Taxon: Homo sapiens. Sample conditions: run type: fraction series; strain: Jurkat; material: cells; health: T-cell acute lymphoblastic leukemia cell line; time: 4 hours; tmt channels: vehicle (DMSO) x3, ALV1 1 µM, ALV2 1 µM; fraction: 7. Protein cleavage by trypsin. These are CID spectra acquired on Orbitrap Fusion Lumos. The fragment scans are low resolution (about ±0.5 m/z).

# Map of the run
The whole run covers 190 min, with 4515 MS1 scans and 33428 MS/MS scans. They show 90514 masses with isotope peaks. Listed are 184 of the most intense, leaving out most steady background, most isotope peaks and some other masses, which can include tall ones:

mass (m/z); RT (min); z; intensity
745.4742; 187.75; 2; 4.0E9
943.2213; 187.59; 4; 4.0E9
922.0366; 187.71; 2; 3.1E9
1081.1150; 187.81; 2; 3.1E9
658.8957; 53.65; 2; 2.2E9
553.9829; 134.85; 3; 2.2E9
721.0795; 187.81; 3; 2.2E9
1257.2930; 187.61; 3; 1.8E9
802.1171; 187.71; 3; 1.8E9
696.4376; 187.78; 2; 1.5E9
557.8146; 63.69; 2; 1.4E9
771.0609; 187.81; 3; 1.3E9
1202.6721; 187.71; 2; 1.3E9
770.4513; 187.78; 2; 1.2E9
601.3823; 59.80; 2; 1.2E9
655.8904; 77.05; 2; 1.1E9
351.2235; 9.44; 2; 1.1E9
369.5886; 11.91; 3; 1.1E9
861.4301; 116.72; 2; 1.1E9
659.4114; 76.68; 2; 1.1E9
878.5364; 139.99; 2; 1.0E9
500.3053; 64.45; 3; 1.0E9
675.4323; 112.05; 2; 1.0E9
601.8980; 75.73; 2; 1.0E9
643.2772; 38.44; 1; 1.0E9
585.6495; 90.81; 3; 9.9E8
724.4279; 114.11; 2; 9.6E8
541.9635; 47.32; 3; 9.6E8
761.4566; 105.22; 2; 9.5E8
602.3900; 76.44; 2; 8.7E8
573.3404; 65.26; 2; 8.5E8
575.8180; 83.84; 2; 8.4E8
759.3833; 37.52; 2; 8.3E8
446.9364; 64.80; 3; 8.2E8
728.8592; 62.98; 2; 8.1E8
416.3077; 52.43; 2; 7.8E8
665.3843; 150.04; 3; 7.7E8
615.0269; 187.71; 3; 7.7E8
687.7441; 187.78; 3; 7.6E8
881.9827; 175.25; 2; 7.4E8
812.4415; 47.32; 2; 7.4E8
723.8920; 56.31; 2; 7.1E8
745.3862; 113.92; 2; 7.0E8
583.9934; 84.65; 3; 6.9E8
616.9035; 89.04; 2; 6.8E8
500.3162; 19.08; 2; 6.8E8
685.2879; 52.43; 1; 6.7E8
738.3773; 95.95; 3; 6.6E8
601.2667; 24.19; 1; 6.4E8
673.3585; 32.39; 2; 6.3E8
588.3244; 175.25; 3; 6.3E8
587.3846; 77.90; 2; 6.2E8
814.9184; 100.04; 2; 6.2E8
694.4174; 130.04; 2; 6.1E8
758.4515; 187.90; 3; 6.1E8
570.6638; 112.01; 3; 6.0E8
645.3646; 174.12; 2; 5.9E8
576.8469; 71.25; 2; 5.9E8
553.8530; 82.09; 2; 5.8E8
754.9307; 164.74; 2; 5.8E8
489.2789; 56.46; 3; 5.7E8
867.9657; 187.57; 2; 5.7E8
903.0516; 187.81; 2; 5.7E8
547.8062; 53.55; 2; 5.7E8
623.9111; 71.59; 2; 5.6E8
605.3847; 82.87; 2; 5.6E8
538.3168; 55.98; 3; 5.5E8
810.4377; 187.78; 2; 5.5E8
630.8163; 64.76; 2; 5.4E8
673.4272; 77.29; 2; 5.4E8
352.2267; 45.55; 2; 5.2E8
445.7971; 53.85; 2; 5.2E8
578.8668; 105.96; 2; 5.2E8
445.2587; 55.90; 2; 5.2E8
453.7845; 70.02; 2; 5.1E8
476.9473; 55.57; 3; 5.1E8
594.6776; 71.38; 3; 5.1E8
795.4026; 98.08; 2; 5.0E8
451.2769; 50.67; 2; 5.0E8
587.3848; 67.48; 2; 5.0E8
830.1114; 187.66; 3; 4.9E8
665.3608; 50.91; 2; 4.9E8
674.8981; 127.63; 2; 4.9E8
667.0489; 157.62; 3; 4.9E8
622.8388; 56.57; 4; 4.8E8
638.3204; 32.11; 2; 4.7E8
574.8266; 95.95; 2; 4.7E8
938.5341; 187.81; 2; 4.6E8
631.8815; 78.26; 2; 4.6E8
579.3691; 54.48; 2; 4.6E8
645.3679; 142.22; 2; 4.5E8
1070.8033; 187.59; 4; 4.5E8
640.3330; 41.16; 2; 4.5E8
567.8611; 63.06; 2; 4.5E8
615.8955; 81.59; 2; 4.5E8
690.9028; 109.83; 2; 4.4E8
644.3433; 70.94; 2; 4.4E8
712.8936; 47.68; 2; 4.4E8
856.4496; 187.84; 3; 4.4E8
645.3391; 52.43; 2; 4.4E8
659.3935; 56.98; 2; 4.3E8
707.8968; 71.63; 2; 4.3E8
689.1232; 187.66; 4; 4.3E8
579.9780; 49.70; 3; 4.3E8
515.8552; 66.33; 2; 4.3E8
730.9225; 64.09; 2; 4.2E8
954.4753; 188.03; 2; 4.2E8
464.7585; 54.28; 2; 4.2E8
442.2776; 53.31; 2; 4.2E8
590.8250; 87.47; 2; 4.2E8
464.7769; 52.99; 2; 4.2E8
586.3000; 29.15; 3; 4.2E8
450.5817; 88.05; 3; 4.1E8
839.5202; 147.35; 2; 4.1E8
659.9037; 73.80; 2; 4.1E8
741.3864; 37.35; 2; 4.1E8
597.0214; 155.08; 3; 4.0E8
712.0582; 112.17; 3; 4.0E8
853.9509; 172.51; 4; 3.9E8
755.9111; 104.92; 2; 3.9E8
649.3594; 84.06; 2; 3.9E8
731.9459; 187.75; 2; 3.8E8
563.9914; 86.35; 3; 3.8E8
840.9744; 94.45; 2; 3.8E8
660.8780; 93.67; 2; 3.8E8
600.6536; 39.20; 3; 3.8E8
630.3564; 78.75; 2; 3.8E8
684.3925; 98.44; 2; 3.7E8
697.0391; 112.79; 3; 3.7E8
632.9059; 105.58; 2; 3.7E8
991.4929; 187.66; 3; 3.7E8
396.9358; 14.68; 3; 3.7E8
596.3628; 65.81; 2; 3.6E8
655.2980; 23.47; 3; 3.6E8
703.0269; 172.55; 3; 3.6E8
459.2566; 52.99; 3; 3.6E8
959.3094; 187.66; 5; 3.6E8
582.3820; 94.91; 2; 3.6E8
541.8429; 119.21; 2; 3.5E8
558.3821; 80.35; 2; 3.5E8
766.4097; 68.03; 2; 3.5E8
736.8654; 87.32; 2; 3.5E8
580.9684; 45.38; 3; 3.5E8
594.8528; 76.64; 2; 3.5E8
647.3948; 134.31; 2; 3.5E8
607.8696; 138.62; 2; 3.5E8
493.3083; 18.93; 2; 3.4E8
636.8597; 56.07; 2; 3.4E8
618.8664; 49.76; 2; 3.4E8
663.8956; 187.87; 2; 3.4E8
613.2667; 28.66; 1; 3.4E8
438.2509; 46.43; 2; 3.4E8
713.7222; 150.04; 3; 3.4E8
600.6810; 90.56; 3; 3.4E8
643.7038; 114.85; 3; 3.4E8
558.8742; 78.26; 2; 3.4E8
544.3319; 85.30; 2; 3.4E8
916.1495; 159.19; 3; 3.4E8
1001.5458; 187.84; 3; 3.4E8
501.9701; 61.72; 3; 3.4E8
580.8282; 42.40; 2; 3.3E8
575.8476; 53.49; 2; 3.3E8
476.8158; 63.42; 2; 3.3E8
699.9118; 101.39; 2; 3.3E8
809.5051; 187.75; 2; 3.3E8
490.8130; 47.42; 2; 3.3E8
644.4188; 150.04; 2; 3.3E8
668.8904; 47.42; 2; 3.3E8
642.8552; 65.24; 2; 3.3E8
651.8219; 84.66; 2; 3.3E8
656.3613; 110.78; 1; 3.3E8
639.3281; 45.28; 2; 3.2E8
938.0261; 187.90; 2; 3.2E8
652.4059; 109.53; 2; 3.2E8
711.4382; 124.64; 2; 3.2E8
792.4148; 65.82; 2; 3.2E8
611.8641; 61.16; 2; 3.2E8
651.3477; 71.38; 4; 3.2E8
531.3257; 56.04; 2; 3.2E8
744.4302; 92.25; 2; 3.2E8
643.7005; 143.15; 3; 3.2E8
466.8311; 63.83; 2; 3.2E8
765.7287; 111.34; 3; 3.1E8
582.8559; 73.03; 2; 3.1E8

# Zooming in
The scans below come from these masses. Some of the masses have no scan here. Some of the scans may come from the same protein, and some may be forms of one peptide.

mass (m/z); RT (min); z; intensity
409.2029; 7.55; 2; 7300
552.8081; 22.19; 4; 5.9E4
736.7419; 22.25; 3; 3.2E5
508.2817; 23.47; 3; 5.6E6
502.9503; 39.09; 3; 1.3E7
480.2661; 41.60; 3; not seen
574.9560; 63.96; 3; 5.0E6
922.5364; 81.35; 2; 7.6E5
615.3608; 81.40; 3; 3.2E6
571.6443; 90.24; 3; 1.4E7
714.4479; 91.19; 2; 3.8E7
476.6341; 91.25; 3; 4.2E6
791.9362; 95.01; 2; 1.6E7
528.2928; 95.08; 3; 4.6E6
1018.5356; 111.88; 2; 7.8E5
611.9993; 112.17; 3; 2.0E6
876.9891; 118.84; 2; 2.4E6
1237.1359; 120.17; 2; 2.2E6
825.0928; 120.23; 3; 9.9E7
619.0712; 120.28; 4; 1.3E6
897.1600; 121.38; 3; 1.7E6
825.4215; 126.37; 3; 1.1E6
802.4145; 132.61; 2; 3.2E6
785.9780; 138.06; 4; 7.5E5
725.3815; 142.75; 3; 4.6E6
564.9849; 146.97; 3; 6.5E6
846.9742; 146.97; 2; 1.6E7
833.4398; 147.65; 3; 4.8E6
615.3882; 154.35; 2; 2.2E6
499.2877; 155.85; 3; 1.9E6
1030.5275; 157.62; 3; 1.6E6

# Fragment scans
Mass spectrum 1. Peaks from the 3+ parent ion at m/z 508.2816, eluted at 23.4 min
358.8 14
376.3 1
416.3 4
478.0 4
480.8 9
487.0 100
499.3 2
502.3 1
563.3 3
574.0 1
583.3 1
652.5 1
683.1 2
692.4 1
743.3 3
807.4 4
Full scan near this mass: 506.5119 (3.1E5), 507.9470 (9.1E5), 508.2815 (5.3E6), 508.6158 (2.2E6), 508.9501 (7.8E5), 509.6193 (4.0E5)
Marked peaks: [(358.8, "y4^2"), (416.3, "y5^2"), (480.8, "y6^2"), (487.0, "b7-18^2"), (563.3, "b3"), (692.4, "b4"), (807.4, "b5")]
Ranked matches:
* [TMT6plex]-M[Oxidation]ADEDALRK[TMT6plex] [near certain]

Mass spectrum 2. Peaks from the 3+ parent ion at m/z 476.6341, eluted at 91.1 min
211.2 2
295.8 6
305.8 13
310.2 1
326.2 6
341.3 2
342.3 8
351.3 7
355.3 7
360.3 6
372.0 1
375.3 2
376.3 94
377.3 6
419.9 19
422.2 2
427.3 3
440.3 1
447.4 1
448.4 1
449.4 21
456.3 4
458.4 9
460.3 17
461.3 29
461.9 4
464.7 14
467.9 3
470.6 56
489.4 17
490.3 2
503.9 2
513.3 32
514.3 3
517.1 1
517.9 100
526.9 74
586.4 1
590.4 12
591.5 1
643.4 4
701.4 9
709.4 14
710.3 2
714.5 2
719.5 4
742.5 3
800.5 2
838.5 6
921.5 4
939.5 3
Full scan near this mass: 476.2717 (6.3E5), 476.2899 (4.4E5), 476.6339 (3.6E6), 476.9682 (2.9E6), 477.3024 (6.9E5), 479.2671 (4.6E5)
Marked peaks: [(295.8, "y3^2"), (305.8, "b4^2"), (351.3, "y4-18^2"), (355.3, "b5^2"), (360.3, "y4^2"), (376.3, "y1"), (377.3, "y1 iso1"), (419.9, "b6^2"), (449.4, "y6-18^2"), (458.4, "y6^2"), (461.3, "b7-18^2"), (489.4, "y2"), (490.3, "y2 iso1"), (513.3, "b3"), (514.3, "b3 iso1"), (517.9, "b8-18^2"), (526.9, "b8^2"), (590.4, "y3"), (591.5, "y3 iso1"), (701.4, "y4-18"), (709.4, "b5"), (710.3, "b5 iso1"), (719.5, "y4"), (838.5, "b6"), (921.5, "b7-18"), (939.5, "b7")]
Ranked matches:
* [TMT6plex]-SPVPVETLK[TMT6plex] [near certain]

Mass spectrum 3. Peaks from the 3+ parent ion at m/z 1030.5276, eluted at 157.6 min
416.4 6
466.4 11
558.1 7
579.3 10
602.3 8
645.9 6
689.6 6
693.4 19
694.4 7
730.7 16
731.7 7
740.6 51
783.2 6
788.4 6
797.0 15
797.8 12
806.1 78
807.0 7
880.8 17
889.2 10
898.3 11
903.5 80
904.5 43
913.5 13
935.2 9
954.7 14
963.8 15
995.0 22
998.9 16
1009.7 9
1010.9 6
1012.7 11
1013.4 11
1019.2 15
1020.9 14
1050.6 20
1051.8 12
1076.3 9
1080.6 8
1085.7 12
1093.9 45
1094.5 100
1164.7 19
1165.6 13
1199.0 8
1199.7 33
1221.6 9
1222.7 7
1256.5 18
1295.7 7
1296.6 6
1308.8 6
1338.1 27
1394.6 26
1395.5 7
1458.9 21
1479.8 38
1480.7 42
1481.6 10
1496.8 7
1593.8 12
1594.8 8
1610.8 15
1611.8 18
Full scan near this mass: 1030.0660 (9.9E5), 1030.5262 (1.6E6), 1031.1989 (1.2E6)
Marked peaks: [(416.4, "y3"), (466.4, "b2"), (579.3, "y4"), (693.4, "y5"), (694.4, "y5 iso1"), (740.6, "y12^2"), (797.0, "b15-18^2"), (806.1, "b15^2"), (889.2, "b17-18^2"), (898.3, "b17^2"), (903.5, "y7"), (904.5, "y7 iso1"), (935.2, "y16^2"), (954.7, "b18-18^2"), (963.8, "b18^2"), (1020.9, "b19^2"), (1050.6, "y8"), (1051.8, "y8 iso1"), (1094.5, "b20^2"), (1164.7, "y9"), (1165.6, "y9 iso1"), (1221.6, "b11"), (1222.7, "b11 iso1"), (1256.5, "b23^2"), (1295.7, "y10"), (1296.6, "y10 iso1"), (1308.8, "b12"), (1338.1, "b24^2"), (1394.6, "b25^2"), (1479.8, "y12"), (1480.7, "y12 iso1"), (1496.8, "b14"), (1593.8, "y13"), (1594.8, "y13 iso1"), (1610.8, "b15"), (1611.8, "b15 iso1")]
Ranked matches:
* [TMT6plex]-HVPLGGSVSSASSTNPSMNFPINYLQR [near certain]

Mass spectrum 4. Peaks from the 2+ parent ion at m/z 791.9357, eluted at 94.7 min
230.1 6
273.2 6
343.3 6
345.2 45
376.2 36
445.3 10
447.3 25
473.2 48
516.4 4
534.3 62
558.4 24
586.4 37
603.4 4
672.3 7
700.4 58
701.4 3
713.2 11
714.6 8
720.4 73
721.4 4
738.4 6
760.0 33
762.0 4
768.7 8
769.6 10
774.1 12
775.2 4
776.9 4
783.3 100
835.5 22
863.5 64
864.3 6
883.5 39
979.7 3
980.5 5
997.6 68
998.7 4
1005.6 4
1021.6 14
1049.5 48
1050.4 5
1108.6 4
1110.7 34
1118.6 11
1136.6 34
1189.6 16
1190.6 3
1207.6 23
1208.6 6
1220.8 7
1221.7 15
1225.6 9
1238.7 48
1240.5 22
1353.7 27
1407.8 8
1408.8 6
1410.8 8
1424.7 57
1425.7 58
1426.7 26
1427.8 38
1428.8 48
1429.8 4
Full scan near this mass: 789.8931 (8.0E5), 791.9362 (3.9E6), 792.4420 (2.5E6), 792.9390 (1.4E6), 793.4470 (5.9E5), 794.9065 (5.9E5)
Marked peaks: [(345.2, "b1"), (376.2, "y1"), (445.3, "a2"), (447.3, "y2"), (473.2, "b2"), (516.4, "y3-18"), (534.3, "y3"), (558.4, "a3"), (586.4, "b3"), (672.3, "a4"), (700.4, "b4"), (701.4, "b4 iso1"), (720.4, "y4"), (721.4, "y4 iso1"), (783.3, "p-18^2"), (835.5, "a5"), (863.5, "b5"), (864.3, "b5 iso1"), (883.5, "y5"), (979.7, "y6-18"), (980.5, "y6-17"), (997.6, "y6"), (998.7, "y6 iso1"), (1021.6, "a6"), (1049.5, "b6"), (1050.4, "b6 iso1"), (1108.6, "a7"), (1110.7, "y7"), (1118.6, "b7-18"), (1136.6, "b7"), (1189.6, "b8-18"), (1207.6, "b8"), (1208.6, "b8 iso1"), (1220.8, "y8-18"), (1221.7, "y8-17"), (1238.7, "y8")]
Ranked matches:
* [TMT6plex]-DQLNYWSAK[TMT6plex] [near certain]

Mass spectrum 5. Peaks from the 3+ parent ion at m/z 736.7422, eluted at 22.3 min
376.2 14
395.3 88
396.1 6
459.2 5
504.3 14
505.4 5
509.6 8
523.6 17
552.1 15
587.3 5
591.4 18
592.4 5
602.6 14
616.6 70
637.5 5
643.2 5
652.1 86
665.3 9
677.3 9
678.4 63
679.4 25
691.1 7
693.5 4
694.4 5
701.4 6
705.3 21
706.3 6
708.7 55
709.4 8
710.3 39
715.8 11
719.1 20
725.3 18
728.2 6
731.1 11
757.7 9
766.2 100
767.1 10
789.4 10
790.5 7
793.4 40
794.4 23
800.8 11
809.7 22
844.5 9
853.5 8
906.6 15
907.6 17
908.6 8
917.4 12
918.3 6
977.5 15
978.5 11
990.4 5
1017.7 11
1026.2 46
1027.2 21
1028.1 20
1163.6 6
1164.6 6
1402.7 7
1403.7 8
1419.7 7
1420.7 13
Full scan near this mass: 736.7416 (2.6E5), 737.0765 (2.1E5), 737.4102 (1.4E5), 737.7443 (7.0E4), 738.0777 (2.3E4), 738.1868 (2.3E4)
Marked peaks: [(376.2, "y1"), (395.3, "b3^2"), (459.2, "b4^2"), (504.3, "y2"), (505.4, "y2 iso1"), (523.6, "b5^2"), (552.1, "b6^2"), (587.3, "b1"), (591.4, "y3"), (592.4, "y3 iso1"), (616.6, "b7^2"), (637.5, "y10-18^2"), (652.1, "b8^2"), (678.4, "y4"), (679.4, "y4 iso1"), (701.4, "y11-18^2"), (708.7, "b9^2"), (710.3, "y11^2"), (731.1, "p-18^3"), (766.2, "b10^2"), (789.4, "b3"), (793.4, "y5"), (794.4, "y5 iso1"), (809.7, "b11^2"), (906.6, "y6"), (917.4, "b13^2 or b4"), (977.5, "y7"), (978.5, "y7 iso1"), (1163.6, "y9"), (1164.6, "y9 iso1"), (1402.7, "y11-17"), (1419.7, "y11")]
Ranked matches:
* [TMT6plex]-K[TMT6plex]SDQQGEALDSSQK[TMT6plex] [near certain]

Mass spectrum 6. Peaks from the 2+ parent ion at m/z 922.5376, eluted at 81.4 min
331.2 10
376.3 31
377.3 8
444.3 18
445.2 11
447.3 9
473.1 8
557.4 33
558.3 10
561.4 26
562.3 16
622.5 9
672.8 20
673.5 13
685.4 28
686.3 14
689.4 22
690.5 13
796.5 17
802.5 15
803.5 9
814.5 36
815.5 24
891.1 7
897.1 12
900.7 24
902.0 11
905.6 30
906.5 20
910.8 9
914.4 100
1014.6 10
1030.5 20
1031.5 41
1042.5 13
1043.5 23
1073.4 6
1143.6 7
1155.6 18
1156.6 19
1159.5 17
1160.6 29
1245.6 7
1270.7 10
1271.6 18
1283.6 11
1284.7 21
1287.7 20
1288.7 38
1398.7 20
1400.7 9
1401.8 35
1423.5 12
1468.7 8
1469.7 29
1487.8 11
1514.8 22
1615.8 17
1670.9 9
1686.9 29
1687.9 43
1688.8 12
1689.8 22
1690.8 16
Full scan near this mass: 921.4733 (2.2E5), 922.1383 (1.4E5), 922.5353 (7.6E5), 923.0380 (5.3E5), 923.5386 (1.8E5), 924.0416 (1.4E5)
Marked peaks: [(331.2, "b1"), (376.3, "y1"), (377.3, "y1 iso1"), (444.3, "b2"), (447.3, "y2"), (557.4, "b3"), (558.3, "b3 iso1"), (561.4, "y3"), (685.4, "b4"), (686.3, "b4 iso1"), (689.4, "y4"), (796.5, "b5-18"), (802.5, "y5"), (803.5, "y5 iso1"), (814.5, "b5"), (815.5, "b5 iso1"), (914.4, "p-17^2"), (1014.6, "a7"), (1030.5, "y7"), (1042.5, "b7"), (1155.6, "b8"), (1159.5, "y8"), (1270.7, "y9-17"), (1283.6, "b9"), (1287.7, "y9"), (1400.7, "y10"), (1468.7, "b11")]
Ranked matches:
* [TMT6plex]-TLLQENNLQNAK[TMT6plex] [near certain]

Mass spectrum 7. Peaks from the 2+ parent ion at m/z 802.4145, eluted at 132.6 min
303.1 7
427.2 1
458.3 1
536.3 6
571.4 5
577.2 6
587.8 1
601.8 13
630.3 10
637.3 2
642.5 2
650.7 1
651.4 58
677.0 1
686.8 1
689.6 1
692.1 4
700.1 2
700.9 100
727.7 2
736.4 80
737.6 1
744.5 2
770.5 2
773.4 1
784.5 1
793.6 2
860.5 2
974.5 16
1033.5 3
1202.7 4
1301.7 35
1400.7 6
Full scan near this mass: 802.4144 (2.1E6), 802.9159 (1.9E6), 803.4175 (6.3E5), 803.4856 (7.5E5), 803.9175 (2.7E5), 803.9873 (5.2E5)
Marked peaks: [(303.1, "y3"), (458.3, "b2"), (571.4, "b3"), (630.3, "y6"), (773.4, "b5"), (860.5, "b6"), (974.5, "b7"), (1033.5, "y10"), (1202.7, "b9"), (1301.7, "b10"), (1400.7, "b11")]
Ranked matches:
* [TMT6plex]-DLISDSNPMVVAN [near certain]

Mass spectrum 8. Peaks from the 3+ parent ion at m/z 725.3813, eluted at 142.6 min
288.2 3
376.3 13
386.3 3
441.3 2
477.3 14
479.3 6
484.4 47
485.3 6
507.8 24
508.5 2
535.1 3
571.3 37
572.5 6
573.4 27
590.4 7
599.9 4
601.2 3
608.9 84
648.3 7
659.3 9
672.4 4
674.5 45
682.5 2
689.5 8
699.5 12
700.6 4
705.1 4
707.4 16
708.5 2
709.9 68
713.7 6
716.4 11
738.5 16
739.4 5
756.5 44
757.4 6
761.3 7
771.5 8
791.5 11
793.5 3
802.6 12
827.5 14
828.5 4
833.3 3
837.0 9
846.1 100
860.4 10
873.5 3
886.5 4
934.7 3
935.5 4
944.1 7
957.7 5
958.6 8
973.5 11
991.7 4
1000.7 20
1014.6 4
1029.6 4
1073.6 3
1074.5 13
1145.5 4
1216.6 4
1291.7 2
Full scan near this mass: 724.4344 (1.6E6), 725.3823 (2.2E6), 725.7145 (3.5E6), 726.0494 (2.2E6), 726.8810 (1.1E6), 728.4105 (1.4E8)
Marked peaks: [(288.2, "y2"), (441.3, "b3-18"), (484.4, "y4"), (485.3, "y4 iso1"), (507.8, "b10^2"), (571.3, "y5"), (572.5, "y5 iso1"), (573.4, "b11^2 or a5"), (599.9, "b12-18^2"), (608.9, "b12^2"), (672.4, "b6"), (674.5, "b13^2"), (682.5, "y6-17"), (699.5, "y6"), (700.6, "y6 iso1"), (709.9, "b14^2"), (738.5, "b15^2 or y7-18"), (756.5, "y7"), (757.4, "y7 iso1"), (771.5, "b7"), (793.5, "b16-18^2"), (802.6, "b16^2"), (827.5, "y8"), (828.5, "y8 iso1"), (837.0, "b17-18^2"), (846.1, "b17^2"), (886.5, "b8"), (944.1, "b19^2"), (957.7, "b9"), (958.6, "y9"), (1000.7, "b20^2"), (1014.6, "b10"), (1029.6, "y10"), (1145.5, "b11"), (1216.6, "b12")]
Ranked matches:
* [TMT6plex]-AASAAAVDAGMAMAGQSPVLR [near certain]

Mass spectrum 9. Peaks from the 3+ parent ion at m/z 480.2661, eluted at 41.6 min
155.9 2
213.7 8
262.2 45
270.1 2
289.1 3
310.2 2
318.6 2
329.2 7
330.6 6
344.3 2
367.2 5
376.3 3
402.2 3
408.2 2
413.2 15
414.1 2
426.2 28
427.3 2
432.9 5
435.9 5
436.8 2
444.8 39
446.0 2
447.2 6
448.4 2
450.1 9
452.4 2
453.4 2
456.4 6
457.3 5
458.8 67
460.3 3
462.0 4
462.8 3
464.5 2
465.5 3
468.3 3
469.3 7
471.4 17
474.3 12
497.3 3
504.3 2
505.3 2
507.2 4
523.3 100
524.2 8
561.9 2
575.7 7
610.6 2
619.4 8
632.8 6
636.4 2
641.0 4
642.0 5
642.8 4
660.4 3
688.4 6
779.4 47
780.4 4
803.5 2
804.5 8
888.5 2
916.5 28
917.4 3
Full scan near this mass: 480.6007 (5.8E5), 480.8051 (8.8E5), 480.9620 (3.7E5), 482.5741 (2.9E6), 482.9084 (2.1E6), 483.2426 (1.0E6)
Marked peaks: [(213.7, "y4^2"), (262.2, "y5^2"), (329.2, "y3"), (330.6, "y6^2"), (408.2, "y4-18"), (426.2, "y4"), (427.3, "y4 iso1"), (450.1, "b5-18^2"), (456.4, "b2"), (458.8, "b5^2"), (474.3, "p-18^3"), (507.2, "b6^2"), (523.3, "y5"), (524.2, "y5 iso1"), (619.4, "b3"), (632.8, "b9^2"), (660.4, "y6"), (779.4, "b4"), (780.4, "b4 iso1"), (916.5, "b5"), (917.4, "b5 iso1")]
Ranked matches:
* [TMT6plex]-LLYC[Carbamidomethyl]HPPPGR [near certain]

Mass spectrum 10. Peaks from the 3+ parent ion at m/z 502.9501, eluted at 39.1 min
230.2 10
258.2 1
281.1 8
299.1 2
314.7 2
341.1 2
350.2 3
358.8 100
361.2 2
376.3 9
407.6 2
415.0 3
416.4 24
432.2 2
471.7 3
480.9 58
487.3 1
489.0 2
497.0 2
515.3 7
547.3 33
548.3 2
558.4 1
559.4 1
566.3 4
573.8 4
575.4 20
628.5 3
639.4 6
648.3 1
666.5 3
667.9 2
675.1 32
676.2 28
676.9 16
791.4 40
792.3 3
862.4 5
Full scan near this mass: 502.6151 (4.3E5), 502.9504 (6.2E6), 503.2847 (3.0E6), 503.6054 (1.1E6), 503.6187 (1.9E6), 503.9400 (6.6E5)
Compared with scan 1, the neutral mass is about 15.99 Da lighter. Recurring here: that scan's y4^2, y5^2 and y6^2. Moved by the same mass: scan 1's b3 to 547.3, b5 to 791.4.
Marked peaks: [(358.8, "y4^2"), (361.2, "b1"), (376.3, "y1"), (416.4, "y5^2"), (432.2, "b2"), (480.9, "y6^2"), (515.3, "y2-17"), (547.3, "b3"), (548.3, "b3 iso1"), (566.3, "b8^2"), (573.8, "y8^2"), (628.5, "y3-17"), (791.4, "b5"), (792.3, "b5 iso1"), (862.4, "b6")]
Ranked matches:
* [TMT6plex]-MADEDALRK[TMT6plex] [near certain]

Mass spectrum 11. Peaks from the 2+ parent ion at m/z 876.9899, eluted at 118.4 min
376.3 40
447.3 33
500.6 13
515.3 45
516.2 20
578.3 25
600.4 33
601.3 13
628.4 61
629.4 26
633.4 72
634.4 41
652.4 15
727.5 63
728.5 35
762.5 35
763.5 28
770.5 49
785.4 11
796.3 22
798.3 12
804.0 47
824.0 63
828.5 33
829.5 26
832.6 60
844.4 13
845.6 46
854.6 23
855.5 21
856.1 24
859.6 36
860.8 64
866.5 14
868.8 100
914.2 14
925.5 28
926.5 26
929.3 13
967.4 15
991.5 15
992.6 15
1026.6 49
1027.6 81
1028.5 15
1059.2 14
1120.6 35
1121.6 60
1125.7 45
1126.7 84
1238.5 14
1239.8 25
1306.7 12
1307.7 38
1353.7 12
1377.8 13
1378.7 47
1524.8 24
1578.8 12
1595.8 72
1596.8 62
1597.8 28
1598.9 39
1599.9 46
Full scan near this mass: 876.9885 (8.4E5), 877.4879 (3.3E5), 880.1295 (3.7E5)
Marked peaks: [(376.3, "y1"), (447.3, "y2"), (515.3, "b3"), (516.2, "b3 iso1"), (600.4, "a4"), (628.4, "b4"), (629.4, "b4 iso1"), (633.4, "y3"), (727.5, "b5"), (728.5, "b5 iso1"), (762.5, "y4"), (828.5, "b6"), (925.5, "y5"), (991.5, "b7"), (1026.6, "y6"), (1120.6, "b8"), (1125.7, "y7"), (1306.7, "b9"), (1377.8, "b10")]
Ranked matches:
* [TMT6plex]-GNNIVTYEWAK[TMT6plex] [near certain]

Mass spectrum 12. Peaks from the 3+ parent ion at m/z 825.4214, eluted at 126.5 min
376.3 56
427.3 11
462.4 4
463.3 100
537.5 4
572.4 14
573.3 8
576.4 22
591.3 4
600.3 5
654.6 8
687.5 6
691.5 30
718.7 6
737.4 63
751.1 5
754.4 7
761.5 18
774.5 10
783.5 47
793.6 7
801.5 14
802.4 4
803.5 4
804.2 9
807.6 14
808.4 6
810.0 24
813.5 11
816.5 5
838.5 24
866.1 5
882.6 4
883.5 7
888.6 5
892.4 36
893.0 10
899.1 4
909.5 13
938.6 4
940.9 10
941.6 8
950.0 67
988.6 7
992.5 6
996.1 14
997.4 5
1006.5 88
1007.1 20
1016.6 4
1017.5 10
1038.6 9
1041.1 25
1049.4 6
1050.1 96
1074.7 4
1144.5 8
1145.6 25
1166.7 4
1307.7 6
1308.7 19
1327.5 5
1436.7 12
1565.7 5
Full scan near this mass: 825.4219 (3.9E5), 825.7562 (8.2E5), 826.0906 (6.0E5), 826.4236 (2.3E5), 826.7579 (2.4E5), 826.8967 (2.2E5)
Marked peaks: [(376.3, "y1"), (463.3, "y2"), (572.4, "b3"), (576.4, "y3"), (687.5, "b4"), (691.5, "y4"), (774.5, "b12-18^2"), (783.5, "b12^2 or b5-18"), (801.5, "b5"), (802.4, "b5 iso1"), (810.0, "b13-18^2"), (838.5, "y5"), (883.5, "b14-18^2"), (888.6, "b6"), (892.4, "b14^2"), (909.5, "y6"), (940.9, "b15-18^2"), (950.0, "b15^2"), (1006.5, "b16^2"), (1017.5, "b7"), (1038.6, "y7"), (1041.1, "b17-18^2"), (1050.1, "b17^2"), (1074.7, "b8"), (1145.6, "b9"), (1166.7, "y8"), (1308.7, "b10"), (1436.7, "b11"), (1565.7, "b12")]
Ranked matches:
* [TMT6plex]-QTIDNSQ[Deamidated]GAYQEAFDISK[TMT6plex] [toss-up]
* [TMT6plex]-QTIDN[Deamidated]SQGAYQEAFDISK[TMT6plex] [toss-up]
These differ only in where the modification sits.

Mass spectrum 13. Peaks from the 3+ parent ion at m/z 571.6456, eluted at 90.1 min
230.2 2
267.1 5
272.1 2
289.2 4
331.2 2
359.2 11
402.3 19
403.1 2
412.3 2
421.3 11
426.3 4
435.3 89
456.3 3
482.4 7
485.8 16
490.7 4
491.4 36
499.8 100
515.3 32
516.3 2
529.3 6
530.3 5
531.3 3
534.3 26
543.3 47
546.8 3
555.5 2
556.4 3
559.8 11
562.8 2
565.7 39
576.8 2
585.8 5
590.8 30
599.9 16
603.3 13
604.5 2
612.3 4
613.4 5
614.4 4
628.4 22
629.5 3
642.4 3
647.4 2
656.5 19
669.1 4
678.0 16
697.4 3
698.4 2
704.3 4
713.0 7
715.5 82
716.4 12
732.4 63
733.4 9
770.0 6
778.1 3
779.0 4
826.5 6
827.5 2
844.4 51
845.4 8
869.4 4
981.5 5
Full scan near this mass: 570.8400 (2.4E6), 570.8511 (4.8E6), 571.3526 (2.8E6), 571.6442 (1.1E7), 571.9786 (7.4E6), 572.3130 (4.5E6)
Marked peaks: [(289.2, "y2"), (331.2, "a1"), (359.2, "b1"), (402.3, "y3"), (403.1, "y3 iso1"), (435.3, "b5^2"), (456.3, "b2"), (491.4, "y8^2"), (499.8, "b6^2"), (515.3, "y4"), (516.3, "y4 iso1"), (534.3, "b7-18^2"), (543.3, "b7^2"), (565.7, "p-18^3"), (590.8, "b8-18^2"), (599.9, "b8^2"), (603.3, "b3"), (604.5, "b3 iso1"), (628.4, "y5"), (656.5, "b9^2"), (678.0, "y11^2"), (697.4, "y6-18"), (713.0, "b10^2"), (715.5, "y6"), (716.4, "y6 iso1"), (732.4, "b4"), (733.4, "b4 iso1"), (770.0, "b11^2"), (826.5, "y7-18"), (827.5, "y7-18 iso1"), (844.4, "y7"), (845.4, "y7 iso1"), (869.4, "b5"), (981.5, "y8")]
Ranked matches:
* [TMT6plex]-EPFEHESLLLNR [near certain]

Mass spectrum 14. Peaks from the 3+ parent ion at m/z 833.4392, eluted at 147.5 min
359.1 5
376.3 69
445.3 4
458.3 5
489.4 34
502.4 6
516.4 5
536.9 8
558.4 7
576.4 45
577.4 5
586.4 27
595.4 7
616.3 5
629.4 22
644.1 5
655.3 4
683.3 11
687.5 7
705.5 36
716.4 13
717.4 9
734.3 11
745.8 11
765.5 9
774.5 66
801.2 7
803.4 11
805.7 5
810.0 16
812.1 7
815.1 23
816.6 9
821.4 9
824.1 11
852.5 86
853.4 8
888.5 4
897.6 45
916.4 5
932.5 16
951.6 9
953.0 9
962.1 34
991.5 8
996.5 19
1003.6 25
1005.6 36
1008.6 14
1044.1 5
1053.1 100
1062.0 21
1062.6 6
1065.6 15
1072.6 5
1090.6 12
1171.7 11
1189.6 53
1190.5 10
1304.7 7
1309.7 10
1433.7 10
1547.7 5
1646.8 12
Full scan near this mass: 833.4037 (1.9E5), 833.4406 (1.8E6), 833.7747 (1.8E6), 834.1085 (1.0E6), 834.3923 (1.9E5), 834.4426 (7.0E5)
Marked peaks: [(376.3, "y1"), (445.3, "b2"), (489.4, "y2"), (502.4, "b8^2"), (516.4, "b3"), (558.4, "y3-18"), (576.4, "y3"), (577.4, "y3 iso1"), (586.4, "b10-18^2"), (595.4, "b10^2"), (629.4, "b4"), (655.3, "y10^2"), (687.5, "y4-18"), (705.5, "y4"), (716.4, "b5"), (745.8, "b13^2"), (765.5, "b14-18^2"), (774.5, "b14^2"), (803.4, "b6"), (815.1, "b15-18^2"), (824.1, "b15^2"), (852.5, "y5"), (853.4, "y5 iso1"), (888.5, "b16-18^2"), (897.6, "b16^2"), (932.5, "b7"), (951.6, "y6"), (953.0, "b17-18^2"), (962.1, "b17^2"), (996.5, "b18-18^2"), (1003.6, "b8"), (1005.6, "b18^2"), (1008.6, "y7"), (1053.1, "b19-18^2"), (1062.0, "b19^2"), (1065.6, "y8"), (1072.6, "b9-18"), (1090.6, "b9"), (1171.7, "b10-18"), (1189.6, "b10"), (1190.5, "b10 iso1"), (1304.7, "b11"), (1309.7, "y10"), (1433.7, "b12"), (1547.7, "b14"), (1646.8, "b15")]
Ranked matches:
* [TMT6plex]-SQALSSEASVDEGGVFESLK[TMT6plex] [near certain]

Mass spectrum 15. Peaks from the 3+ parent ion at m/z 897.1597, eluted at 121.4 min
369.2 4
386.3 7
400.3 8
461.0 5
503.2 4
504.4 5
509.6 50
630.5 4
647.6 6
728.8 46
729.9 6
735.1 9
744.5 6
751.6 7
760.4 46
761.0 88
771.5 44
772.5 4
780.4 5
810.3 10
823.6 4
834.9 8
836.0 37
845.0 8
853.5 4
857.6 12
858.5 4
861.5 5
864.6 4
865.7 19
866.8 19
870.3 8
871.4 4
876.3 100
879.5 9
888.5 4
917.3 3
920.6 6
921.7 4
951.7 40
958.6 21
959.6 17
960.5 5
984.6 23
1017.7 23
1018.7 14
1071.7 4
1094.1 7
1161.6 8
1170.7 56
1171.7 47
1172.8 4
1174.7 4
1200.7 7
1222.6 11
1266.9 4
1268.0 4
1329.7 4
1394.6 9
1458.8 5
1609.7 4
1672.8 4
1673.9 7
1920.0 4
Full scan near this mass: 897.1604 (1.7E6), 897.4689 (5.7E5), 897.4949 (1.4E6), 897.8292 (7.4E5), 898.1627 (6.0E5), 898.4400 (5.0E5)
Marked peaks: [(369.2, "y3"), (461.0, "y6^2"), (509.6, "y7^2"), (630.5, "b4"), (647.6, "y9^2"), (744.5, "b5"), (751.6, "y11-18^2"), (760.4, "y11^2"), (823.6, "y5"), (857.6, "b6"), (858.5, "b6 iso1"), (917.3, "y14^2"), (920.6, "y6"), (958.6, "b7"), (1017.7, "y7"), (1018.7, "y7 iso1"), (1170.7, "b9"), (1171.7, "b9 iso1"), (1200.7, "b18-18^2"), (1672.8, "b13")]
Ranked matches:
* [TMT6plex]-LSSLNLTPDPEM[Oxidation]EPPPK[TMT6plex]PPR [near certain]

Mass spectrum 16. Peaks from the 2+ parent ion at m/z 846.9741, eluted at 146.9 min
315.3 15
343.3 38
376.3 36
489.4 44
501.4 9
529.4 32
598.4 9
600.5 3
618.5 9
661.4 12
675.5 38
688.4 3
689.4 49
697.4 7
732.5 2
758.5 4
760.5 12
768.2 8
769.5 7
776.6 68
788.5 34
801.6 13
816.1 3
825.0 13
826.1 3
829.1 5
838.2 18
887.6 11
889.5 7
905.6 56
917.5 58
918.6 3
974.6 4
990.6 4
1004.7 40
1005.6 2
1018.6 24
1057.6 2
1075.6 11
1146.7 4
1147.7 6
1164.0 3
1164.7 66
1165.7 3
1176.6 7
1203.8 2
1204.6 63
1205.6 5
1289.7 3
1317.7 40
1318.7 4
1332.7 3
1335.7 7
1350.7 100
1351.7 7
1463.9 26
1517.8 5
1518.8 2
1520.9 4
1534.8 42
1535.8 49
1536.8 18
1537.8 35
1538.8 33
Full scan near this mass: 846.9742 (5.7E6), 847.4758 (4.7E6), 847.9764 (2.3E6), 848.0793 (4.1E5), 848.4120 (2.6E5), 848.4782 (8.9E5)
Marked peaks: [(315.3, "a1"), (343.3, "b1"), (376.3, "y1"), (489.4, "y2"), (501.4, "a2"), (529.4, "b2"), (600.5, "y3-18"), (618.5, "y3"), (661.4, "a3"), (675.5, "y4"), (689.4, "b3"), (758.5, "y5-18"), (760.5, "a4"), (776.6, "y5"), (788.5, "b4"), (838.2, "p-18^2"), (887.6, "y6-18"), (889.5, "a5"), (905.6, "y6"), (917.5, "b5"), (918.6, "b5 iso1"), (990.6, "a6"), (1004.7, "y7"), (1005.6, "y7 iso1"), (1018.6, "b6"), (1057.6, "b7-18"), (1075.6, "b7"), (1146.7, "y8-18"), (1147.7, "y8-17"), (1164.7, "y8"), (1165.7, "y8 iso1"), (1176.6, "a8"), (1204.6, "b8"), (1205.6, "b8 iso1"), (1289.7, "a9"), (1317.7, "b9"), (1318.7, "b9 iso1"), (1332.7, "y9-18"), (1350.7, "y9"), (1351.7, "y9 iso1")]
Ranked matches:
* [TMT6plex]-LWC[Carbamidomethyl]VETGEIK[TMT6plex] [near certain]

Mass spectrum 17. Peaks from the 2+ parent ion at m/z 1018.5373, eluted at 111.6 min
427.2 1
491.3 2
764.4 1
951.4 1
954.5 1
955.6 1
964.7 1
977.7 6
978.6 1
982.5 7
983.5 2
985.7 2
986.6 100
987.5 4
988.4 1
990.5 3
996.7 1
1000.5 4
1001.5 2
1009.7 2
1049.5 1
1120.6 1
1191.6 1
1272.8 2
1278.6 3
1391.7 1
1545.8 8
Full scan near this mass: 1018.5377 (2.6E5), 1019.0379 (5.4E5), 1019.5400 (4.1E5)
Marked peaks: [(491.3, "b2"), (764.4, "y8"), (987.5, "b8"), (988.4, "b8 iso1"), (1272.8, "b11"), (1278.6, "y14"), (1545.8, "y17")]
Ranked matches:
* [TMT6plex]-NM[Oxidation]PGLSAATLASLGGTSSR [very likely]

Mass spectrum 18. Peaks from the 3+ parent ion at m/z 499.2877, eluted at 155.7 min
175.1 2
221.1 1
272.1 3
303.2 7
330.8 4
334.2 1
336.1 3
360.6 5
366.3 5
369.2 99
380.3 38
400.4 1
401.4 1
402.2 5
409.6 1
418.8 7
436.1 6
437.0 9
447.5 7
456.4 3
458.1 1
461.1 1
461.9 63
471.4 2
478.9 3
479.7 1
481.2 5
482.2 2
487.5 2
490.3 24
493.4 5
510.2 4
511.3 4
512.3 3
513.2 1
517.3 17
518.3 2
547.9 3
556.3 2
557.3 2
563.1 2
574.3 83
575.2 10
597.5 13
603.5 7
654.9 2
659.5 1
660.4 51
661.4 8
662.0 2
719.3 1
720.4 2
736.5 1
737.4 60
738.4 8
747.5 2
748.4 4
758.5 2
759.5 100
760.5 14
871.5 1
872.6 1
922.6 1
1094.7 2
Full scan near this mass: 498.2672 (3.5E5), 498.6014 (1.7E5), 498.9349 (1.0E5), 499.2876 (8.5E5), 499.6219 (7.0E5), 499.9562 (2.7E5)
Marked peaks: [(303.2, "y2"), (369.2, "y6^2"), (380.3, "b5^2"), (402.2, "y3"), (418.8, "y7^2"), (447.5, "y8^2"), (456.4, "b2"), (461.9, "b6^2"), (481.2, "b7-18^2"), (490.3, "b7^2"), (493.4, "p-18^3"), (517.3, "y4"), (518.3, "y4 iso1"), (547.9, "b8^2"), (557.3, "y5-17"), (574.3, "y5"), (575.2, "y5 iso1"), (597.5, "b9^2"), (603.5, "b3"), (660.4, "b4"), (720.4, "y6-17"), (737.4, "y6"), (738.4, "y6 iso1"), (759.5, "b5"), (760.5, "b5 iso1")]
Ranked matches:
* [TMT6plex]-ILFGVYGDVQR [near certain]

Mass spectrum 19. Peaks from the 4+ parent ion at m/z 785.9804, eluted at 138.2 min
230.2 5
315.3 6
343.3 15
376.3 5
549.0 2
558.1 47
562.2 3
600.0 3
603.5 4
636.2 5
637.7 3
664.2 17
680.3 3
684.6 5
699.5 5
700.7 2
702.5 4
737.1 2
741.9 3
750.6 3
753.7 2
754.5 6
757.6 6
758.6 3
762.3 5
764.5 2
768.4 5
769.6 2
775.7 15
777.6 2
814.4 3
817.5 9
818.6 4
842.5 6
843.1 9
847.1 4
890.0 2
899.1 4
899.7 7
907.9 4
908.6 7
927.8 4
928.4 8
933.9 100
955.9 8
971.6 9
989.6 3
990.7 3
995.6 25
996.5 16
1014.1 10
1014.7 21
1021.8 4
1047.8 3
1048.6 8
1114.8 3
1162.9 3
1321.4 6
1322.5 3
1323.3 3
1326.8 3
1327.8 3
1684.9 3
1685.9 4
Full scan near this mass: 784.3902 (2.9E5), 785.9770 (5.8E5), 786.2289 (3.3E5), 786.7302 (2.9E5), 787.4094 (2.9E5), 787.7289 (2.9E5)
Marked peaks: [(315.3, "a1"), (343.3, "b1"), (376.3, "y1"), (558.1, "y6^2"), (603.5, "b3"), (664.2, "y8^2 or b10-18^2"), (702.5, "b4"), (757.6, "y5"), (758.6, "y5 iso1"), (775.7, "y15^3"), (817.5, "b5"), (818.6, "b5 iso1"), (933.9, "y19^3"), (955.9, "y11^2"), (1014.1, "b14^2"), (1048.6, "y13^2"), (1114.8, "y6"), (1162.9, "y15^2")]
Ranked matches:
* [TMT6plex]-IPYVDTQGQLIK[TMT6plex]PDK[TMT6plex]PNGIK[TMT6plex] [near certain]

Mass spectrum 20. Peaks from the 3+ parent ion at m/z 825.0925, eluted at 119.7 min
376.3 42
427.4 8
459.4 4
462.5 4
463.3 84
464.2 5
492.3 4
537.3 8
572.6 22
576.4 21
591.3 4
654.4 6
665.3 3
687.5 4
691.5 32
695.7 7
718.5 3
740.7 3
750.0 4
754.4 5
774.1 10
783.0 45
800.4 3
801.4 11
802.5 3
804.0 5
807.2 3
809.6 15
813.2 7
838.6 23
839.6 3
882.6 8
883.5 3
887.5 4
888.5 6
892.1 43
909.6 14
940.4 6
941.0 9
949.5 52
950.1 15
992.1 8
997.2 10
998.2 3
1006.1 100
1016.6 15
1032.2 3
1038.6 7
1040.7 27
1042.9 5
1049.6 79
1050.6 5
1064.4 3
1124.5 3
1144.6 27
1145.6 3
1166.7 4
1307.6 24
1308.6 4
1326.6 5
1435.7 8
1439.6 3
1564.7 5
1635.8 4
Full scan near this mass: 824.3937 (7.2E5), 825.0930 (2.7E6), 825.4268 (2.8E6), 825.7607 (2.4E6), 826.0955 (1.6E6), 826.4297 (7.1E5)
Marked peaks: [(376.3, "y1"), (459.4, "b2"), (463.3, "y2"), (464.2, "y2 iso1"), (572.6, "b3 or b9^2"), (576.4, "y3"), (654.4, "b10^2"), (665.3, "y9^2"), (687.5, "b4"), (691.5, "y4"), (718.5, "b11^2"), (774.1, "b12-18^2"), (783.0, "b12^2"), (801.4, "b5"), (802.5, "b5 iso1"), (809.6, "b13-18^2"), (838.6, "y5"), (839.6, "y5 iso1"), (888.5, "b6"), (892.1, "b14^2"), (909.6, "y6"), (949.5, "b15^2"), (997.2, "b16-18^2"), (1006.1, "b16^2"), (1016.6, "b7"), (1038.6, "y7"), (1040.7, "b17-18^2"), (1049.6, "b17^2"), (1144.6, "b9"), (1145.6, "b9 iso1"), (1166.7, "y8"), (1307.6, "b10"), (1308.6, "b10 iso1"), (1435.7, "b11"), (1564.7, "b12"), (1635.8, "b13")]
Ranked matches:
* [TMT6plex]-QTIDNSQGAYQEAFDISK[TMT6plex] [near certain]

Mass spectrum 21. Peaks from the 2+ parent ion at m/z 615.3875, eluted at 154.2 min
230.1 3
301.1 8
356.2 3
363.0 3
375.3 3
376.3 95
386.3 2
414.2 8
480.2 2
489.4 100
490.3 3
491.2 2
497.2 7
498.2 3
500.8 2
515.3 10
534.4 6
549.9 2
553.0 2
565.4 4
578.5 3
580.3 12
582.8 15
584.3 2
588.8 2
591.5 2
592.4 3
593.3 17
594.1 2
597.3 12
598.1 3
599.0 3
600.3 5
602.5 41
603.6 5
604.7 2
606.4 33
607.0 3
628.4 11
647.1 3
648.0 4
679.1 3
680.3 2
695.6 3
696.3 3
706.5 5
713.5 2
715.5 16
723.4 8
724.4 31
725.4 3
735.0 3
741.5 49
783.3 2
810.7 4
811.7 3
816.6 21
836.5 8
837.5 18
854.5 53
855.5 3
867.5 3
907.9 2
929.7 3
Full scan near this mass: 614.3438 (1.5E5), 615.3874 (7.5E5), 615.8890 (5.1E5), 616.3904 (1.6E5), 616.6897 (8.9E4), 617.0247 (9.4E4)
Marked peaks: [(230.1, "b2"), (301.1, "b3"), (376.3, "y1"), (414.2, "b4"), (489.4, "y2"), (490.3, "y2 iso1"), (497.2, "b5-18"), (500.8, "y7^2"), (515.3, "b5"), (602.5, "y3"), (603.6, "y3 iso1"), (606.4, "p-18^2"), (628.4, "b6"), (713.5, "a7"), (715.5, "y4"), (723.4, "b7-18"), (724.4, "b7-17"), (725.4, "b7-17 iso1"), (741.5, "b7"), (816.6, "y5"), (836.5, "b8-18"), (837.5, "b8-17"), (854.5, "b8"), (855.5, "b8 iso1"), (929.7, "y6")]
Ranked matches:
* DNALTLLIK[TMT6plex] [near certain]

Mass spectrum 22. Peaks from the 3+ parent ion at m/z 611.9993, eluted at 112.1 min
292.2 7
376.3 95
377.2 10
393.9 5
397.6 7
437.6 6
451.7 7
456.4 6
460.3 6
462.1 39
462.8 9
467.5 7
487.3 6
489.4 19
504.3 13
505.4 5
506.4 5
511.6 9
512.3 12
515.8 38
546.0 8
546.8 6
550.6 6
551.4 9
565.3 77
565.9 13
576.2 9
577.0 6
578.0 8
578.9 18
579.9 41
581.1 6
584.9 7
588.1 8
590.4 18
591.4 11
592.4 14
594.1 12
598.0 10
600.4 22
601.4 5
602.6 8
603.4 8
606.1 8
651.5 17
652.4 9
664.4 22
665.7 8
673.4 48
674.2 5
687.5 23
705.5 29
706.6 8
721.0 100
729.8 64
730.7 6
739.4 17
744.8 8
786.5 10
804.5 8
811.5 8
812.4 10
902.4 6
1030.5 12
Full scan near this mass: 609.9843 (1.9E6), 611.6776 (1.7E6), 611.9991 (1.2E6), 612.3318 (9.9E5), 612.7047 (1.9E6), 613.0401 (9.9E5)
Marked peaks: [(376.3, "y1"), (377.2, "y1 iso1"), (393.9, "y5-18^2"), (451.7, "b5^2"), (489.4, "y2"), (515.8, "b6^2"), (565.3, "b7^2"), (590.4, "y3"), (592.4, "b3"), (606.1, "p-18^3"), (664.4, "b9-18^2"), (673.4, "b9^2"), (687.5, "y4-18"), (705.5, "y4"), (706.6, "y4 iso1"), (721.0, "b10-18^2"), (729.8, "b10^2"), (739.4, "b4"), (786.5, "y5-18"), (804.5, "y5"), (902.4, "b5"), (1030.5, "b6")]
Ranked matches:
* [TMT6plex]-TNFM[Oxidation]YQVDTLK[TMT6plex] [near certain]

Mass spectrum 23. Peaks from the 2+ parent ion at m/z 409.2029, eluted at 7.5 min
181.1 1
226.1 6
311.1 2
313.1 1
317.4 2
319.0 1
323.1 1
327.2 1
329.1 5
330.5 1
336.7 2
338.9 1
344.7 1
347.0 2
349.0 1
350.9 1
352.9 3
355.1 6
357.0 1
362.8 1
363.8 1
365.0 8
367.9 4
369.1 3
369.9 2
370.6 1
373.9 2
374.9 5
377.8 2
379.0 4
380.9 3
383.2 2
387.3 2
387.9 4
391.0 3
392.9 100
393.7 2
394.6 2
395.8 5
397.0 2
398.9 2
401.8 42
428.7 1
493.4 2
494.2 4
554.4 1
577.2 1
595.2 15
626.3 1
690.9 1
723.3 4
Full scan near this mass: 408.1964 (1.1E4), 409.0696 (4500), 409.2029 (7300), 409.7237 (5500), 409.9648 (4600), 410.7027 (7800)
Marked peaks: no assignments
Ranked matches: no peptide assigned

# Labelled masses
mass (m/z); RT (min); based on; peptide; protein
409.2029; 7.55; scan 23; unknown; -
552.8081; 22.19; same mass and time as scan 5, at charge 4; [TMT6plex]-K[TMT6plex]SDQQGEALDSSQK[TMT6plex]; LRRFIP1
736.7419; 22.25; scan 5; [TMT6plex]-K[TMT6plex]SDQQGEALDSSQK[TMT6plex]; LRRFIP1
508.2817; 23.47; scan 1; [TMT6plex]-M[Oxidation]ADEDALRK[TMT6plex]; RNF20
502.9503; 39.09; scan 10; [TMT6plex]-MADEDALRK[TMT6plex]; RNF20
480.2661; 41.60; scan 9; [TMT6plex]-LLYC[Carbamidomethyl]HPPPGR; LSG1
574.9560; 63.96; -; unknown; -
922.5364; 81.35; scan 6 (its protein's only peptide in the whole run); [TMT6plex]-TLLQENNLQNAK[TMT6plex]; HELB (rests on one peptide)
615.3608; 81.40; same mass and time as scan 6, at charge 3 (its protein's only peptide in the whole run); [TMT6plex]-TLLQENNLQNAK[TMT6plex]; HELB (rests on one peptide)
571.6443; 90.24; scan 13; [TMT6plex]-EPFEHESLLLNR; RAD54L2
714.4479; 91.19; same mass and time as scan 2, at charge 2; [TMT6plex]-SPVPVETLK[TMT6plex]; LRRFIP1
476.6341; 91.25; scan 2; [TMT6plex]-SPVPVETLK[TMT6plex]; LRRFIP1
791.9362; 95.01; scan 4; [TMT6plex]-DQLNYWSAK[TMT6plex]; MICAL1
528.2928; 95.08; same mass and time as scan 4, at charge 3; [TMT6plex]-DQLNYWSAK[TMT6plex]; MICAL1
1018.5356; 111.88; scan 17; [TMT6plex]-NM[Oxidation]PGLSAATLASLGGTSSR; LRRFIP1
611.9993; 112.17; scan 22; [TMT6plex]-TNFM[Oxidation]YQVDTLK[TMT6plex]; LRRFIP1
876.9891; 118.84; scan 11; [TMT6plex]-GNNIVTYEWAK[TMT6plex]; RAD54L2
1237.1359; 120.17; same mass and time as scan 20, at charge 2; [TMT6plex]-QTIDNSQGAYQEAFDISK[TMT6plex]; YWHAQ
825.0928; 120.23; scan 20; [TMT6plex]-QTIDNSQGAYQEAFDISK[TMT6plex]; YWHAQ
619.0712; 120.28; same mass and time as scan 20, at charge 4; [TMT6plex]-QTIDNSQGAYQEAFDISK[TMT6plex]; YWHAQ
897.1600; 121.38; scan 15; [TMT6plex]-LSSLNLTPDPEM[Oxidation]EPPPK[TMT6plex]PPR; MICAL1
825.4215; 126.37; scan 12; [TMT6plex]-QTIDNSQ[Deamidated]GAYQEAFDISK[TMT6plex] (site uncertain); YWHAQ
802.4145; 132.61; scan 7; [TMT6plex]-DLISDSNPMVVAN; AP1B1
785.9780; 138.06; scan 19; [TMT6plex]-IPYVDTQGQLIK[TMT6plex]PDK[TMT6plex]PNGIK[TMT6plex]; UAP1
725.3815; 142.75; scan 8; [TMT6plex]-AASAAAVDAGMAMAGQSPVLR; PTBP1
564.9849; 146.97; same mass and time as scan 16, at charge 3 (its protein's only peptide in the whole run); [TMT6plex]-LWC[Carbamidomethyl]VETGEIK[TMT6plex]; MLST8 (rests on one peptide)
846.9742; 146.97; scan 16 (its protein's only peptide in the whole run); [TMT6plex]-LWC[Carbamidomethyl]VETGEIK[TMT6plex]; MLST8 (rests on one peptide)
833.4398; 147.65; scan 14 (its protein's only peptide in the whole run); [TMT6plex]-SQALSSEASVDEGGVFESLK[TMT6plex]; RNFT2 (rests on one peptide)
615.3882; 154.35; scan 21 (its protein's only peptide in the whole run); DNALTLLIK[TMT6plex]; UNC45A (rests on one peptide)
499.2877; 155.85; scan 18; [TMT6plex]-ILFGVYGDVQR; PTBP1
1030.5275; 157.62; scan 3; [TMT6plex]-HVPLGGSVSSASSTNPSMNFPINYLQR; RAD54L2

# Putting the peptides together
- Scans 2, 5, 17 and 22: 4 peptides of Leucine-rich repeat flightless-interacting protein 1 (LRRFIP1, Q32MZ4). These scans cover residues 99-117, 186-196, 554-567 and 581-589 of its 808 residues.
- Scans 3, 11 and 13: 3 peptides of Helicase ARIP4 (RAD54L2, Q9Y4B4). These scans cover residues 696-706, 944-955 and 1037-1063 of its 1467 residues.
- Scans 4 and 15: 2 peptides of [F-actin]-monooxygenase MICAL1 (MICAL1, Q8TDZ2). These scans cover residues 53-61 and 816-835 of its 1067 residues.
- Scans 8 and 18: 2 peptides of Polypyrimidine tract-binding protein 1 (PTBP1, P26599). These scans cover residues 165-185 and 382-392 of its 557 residues.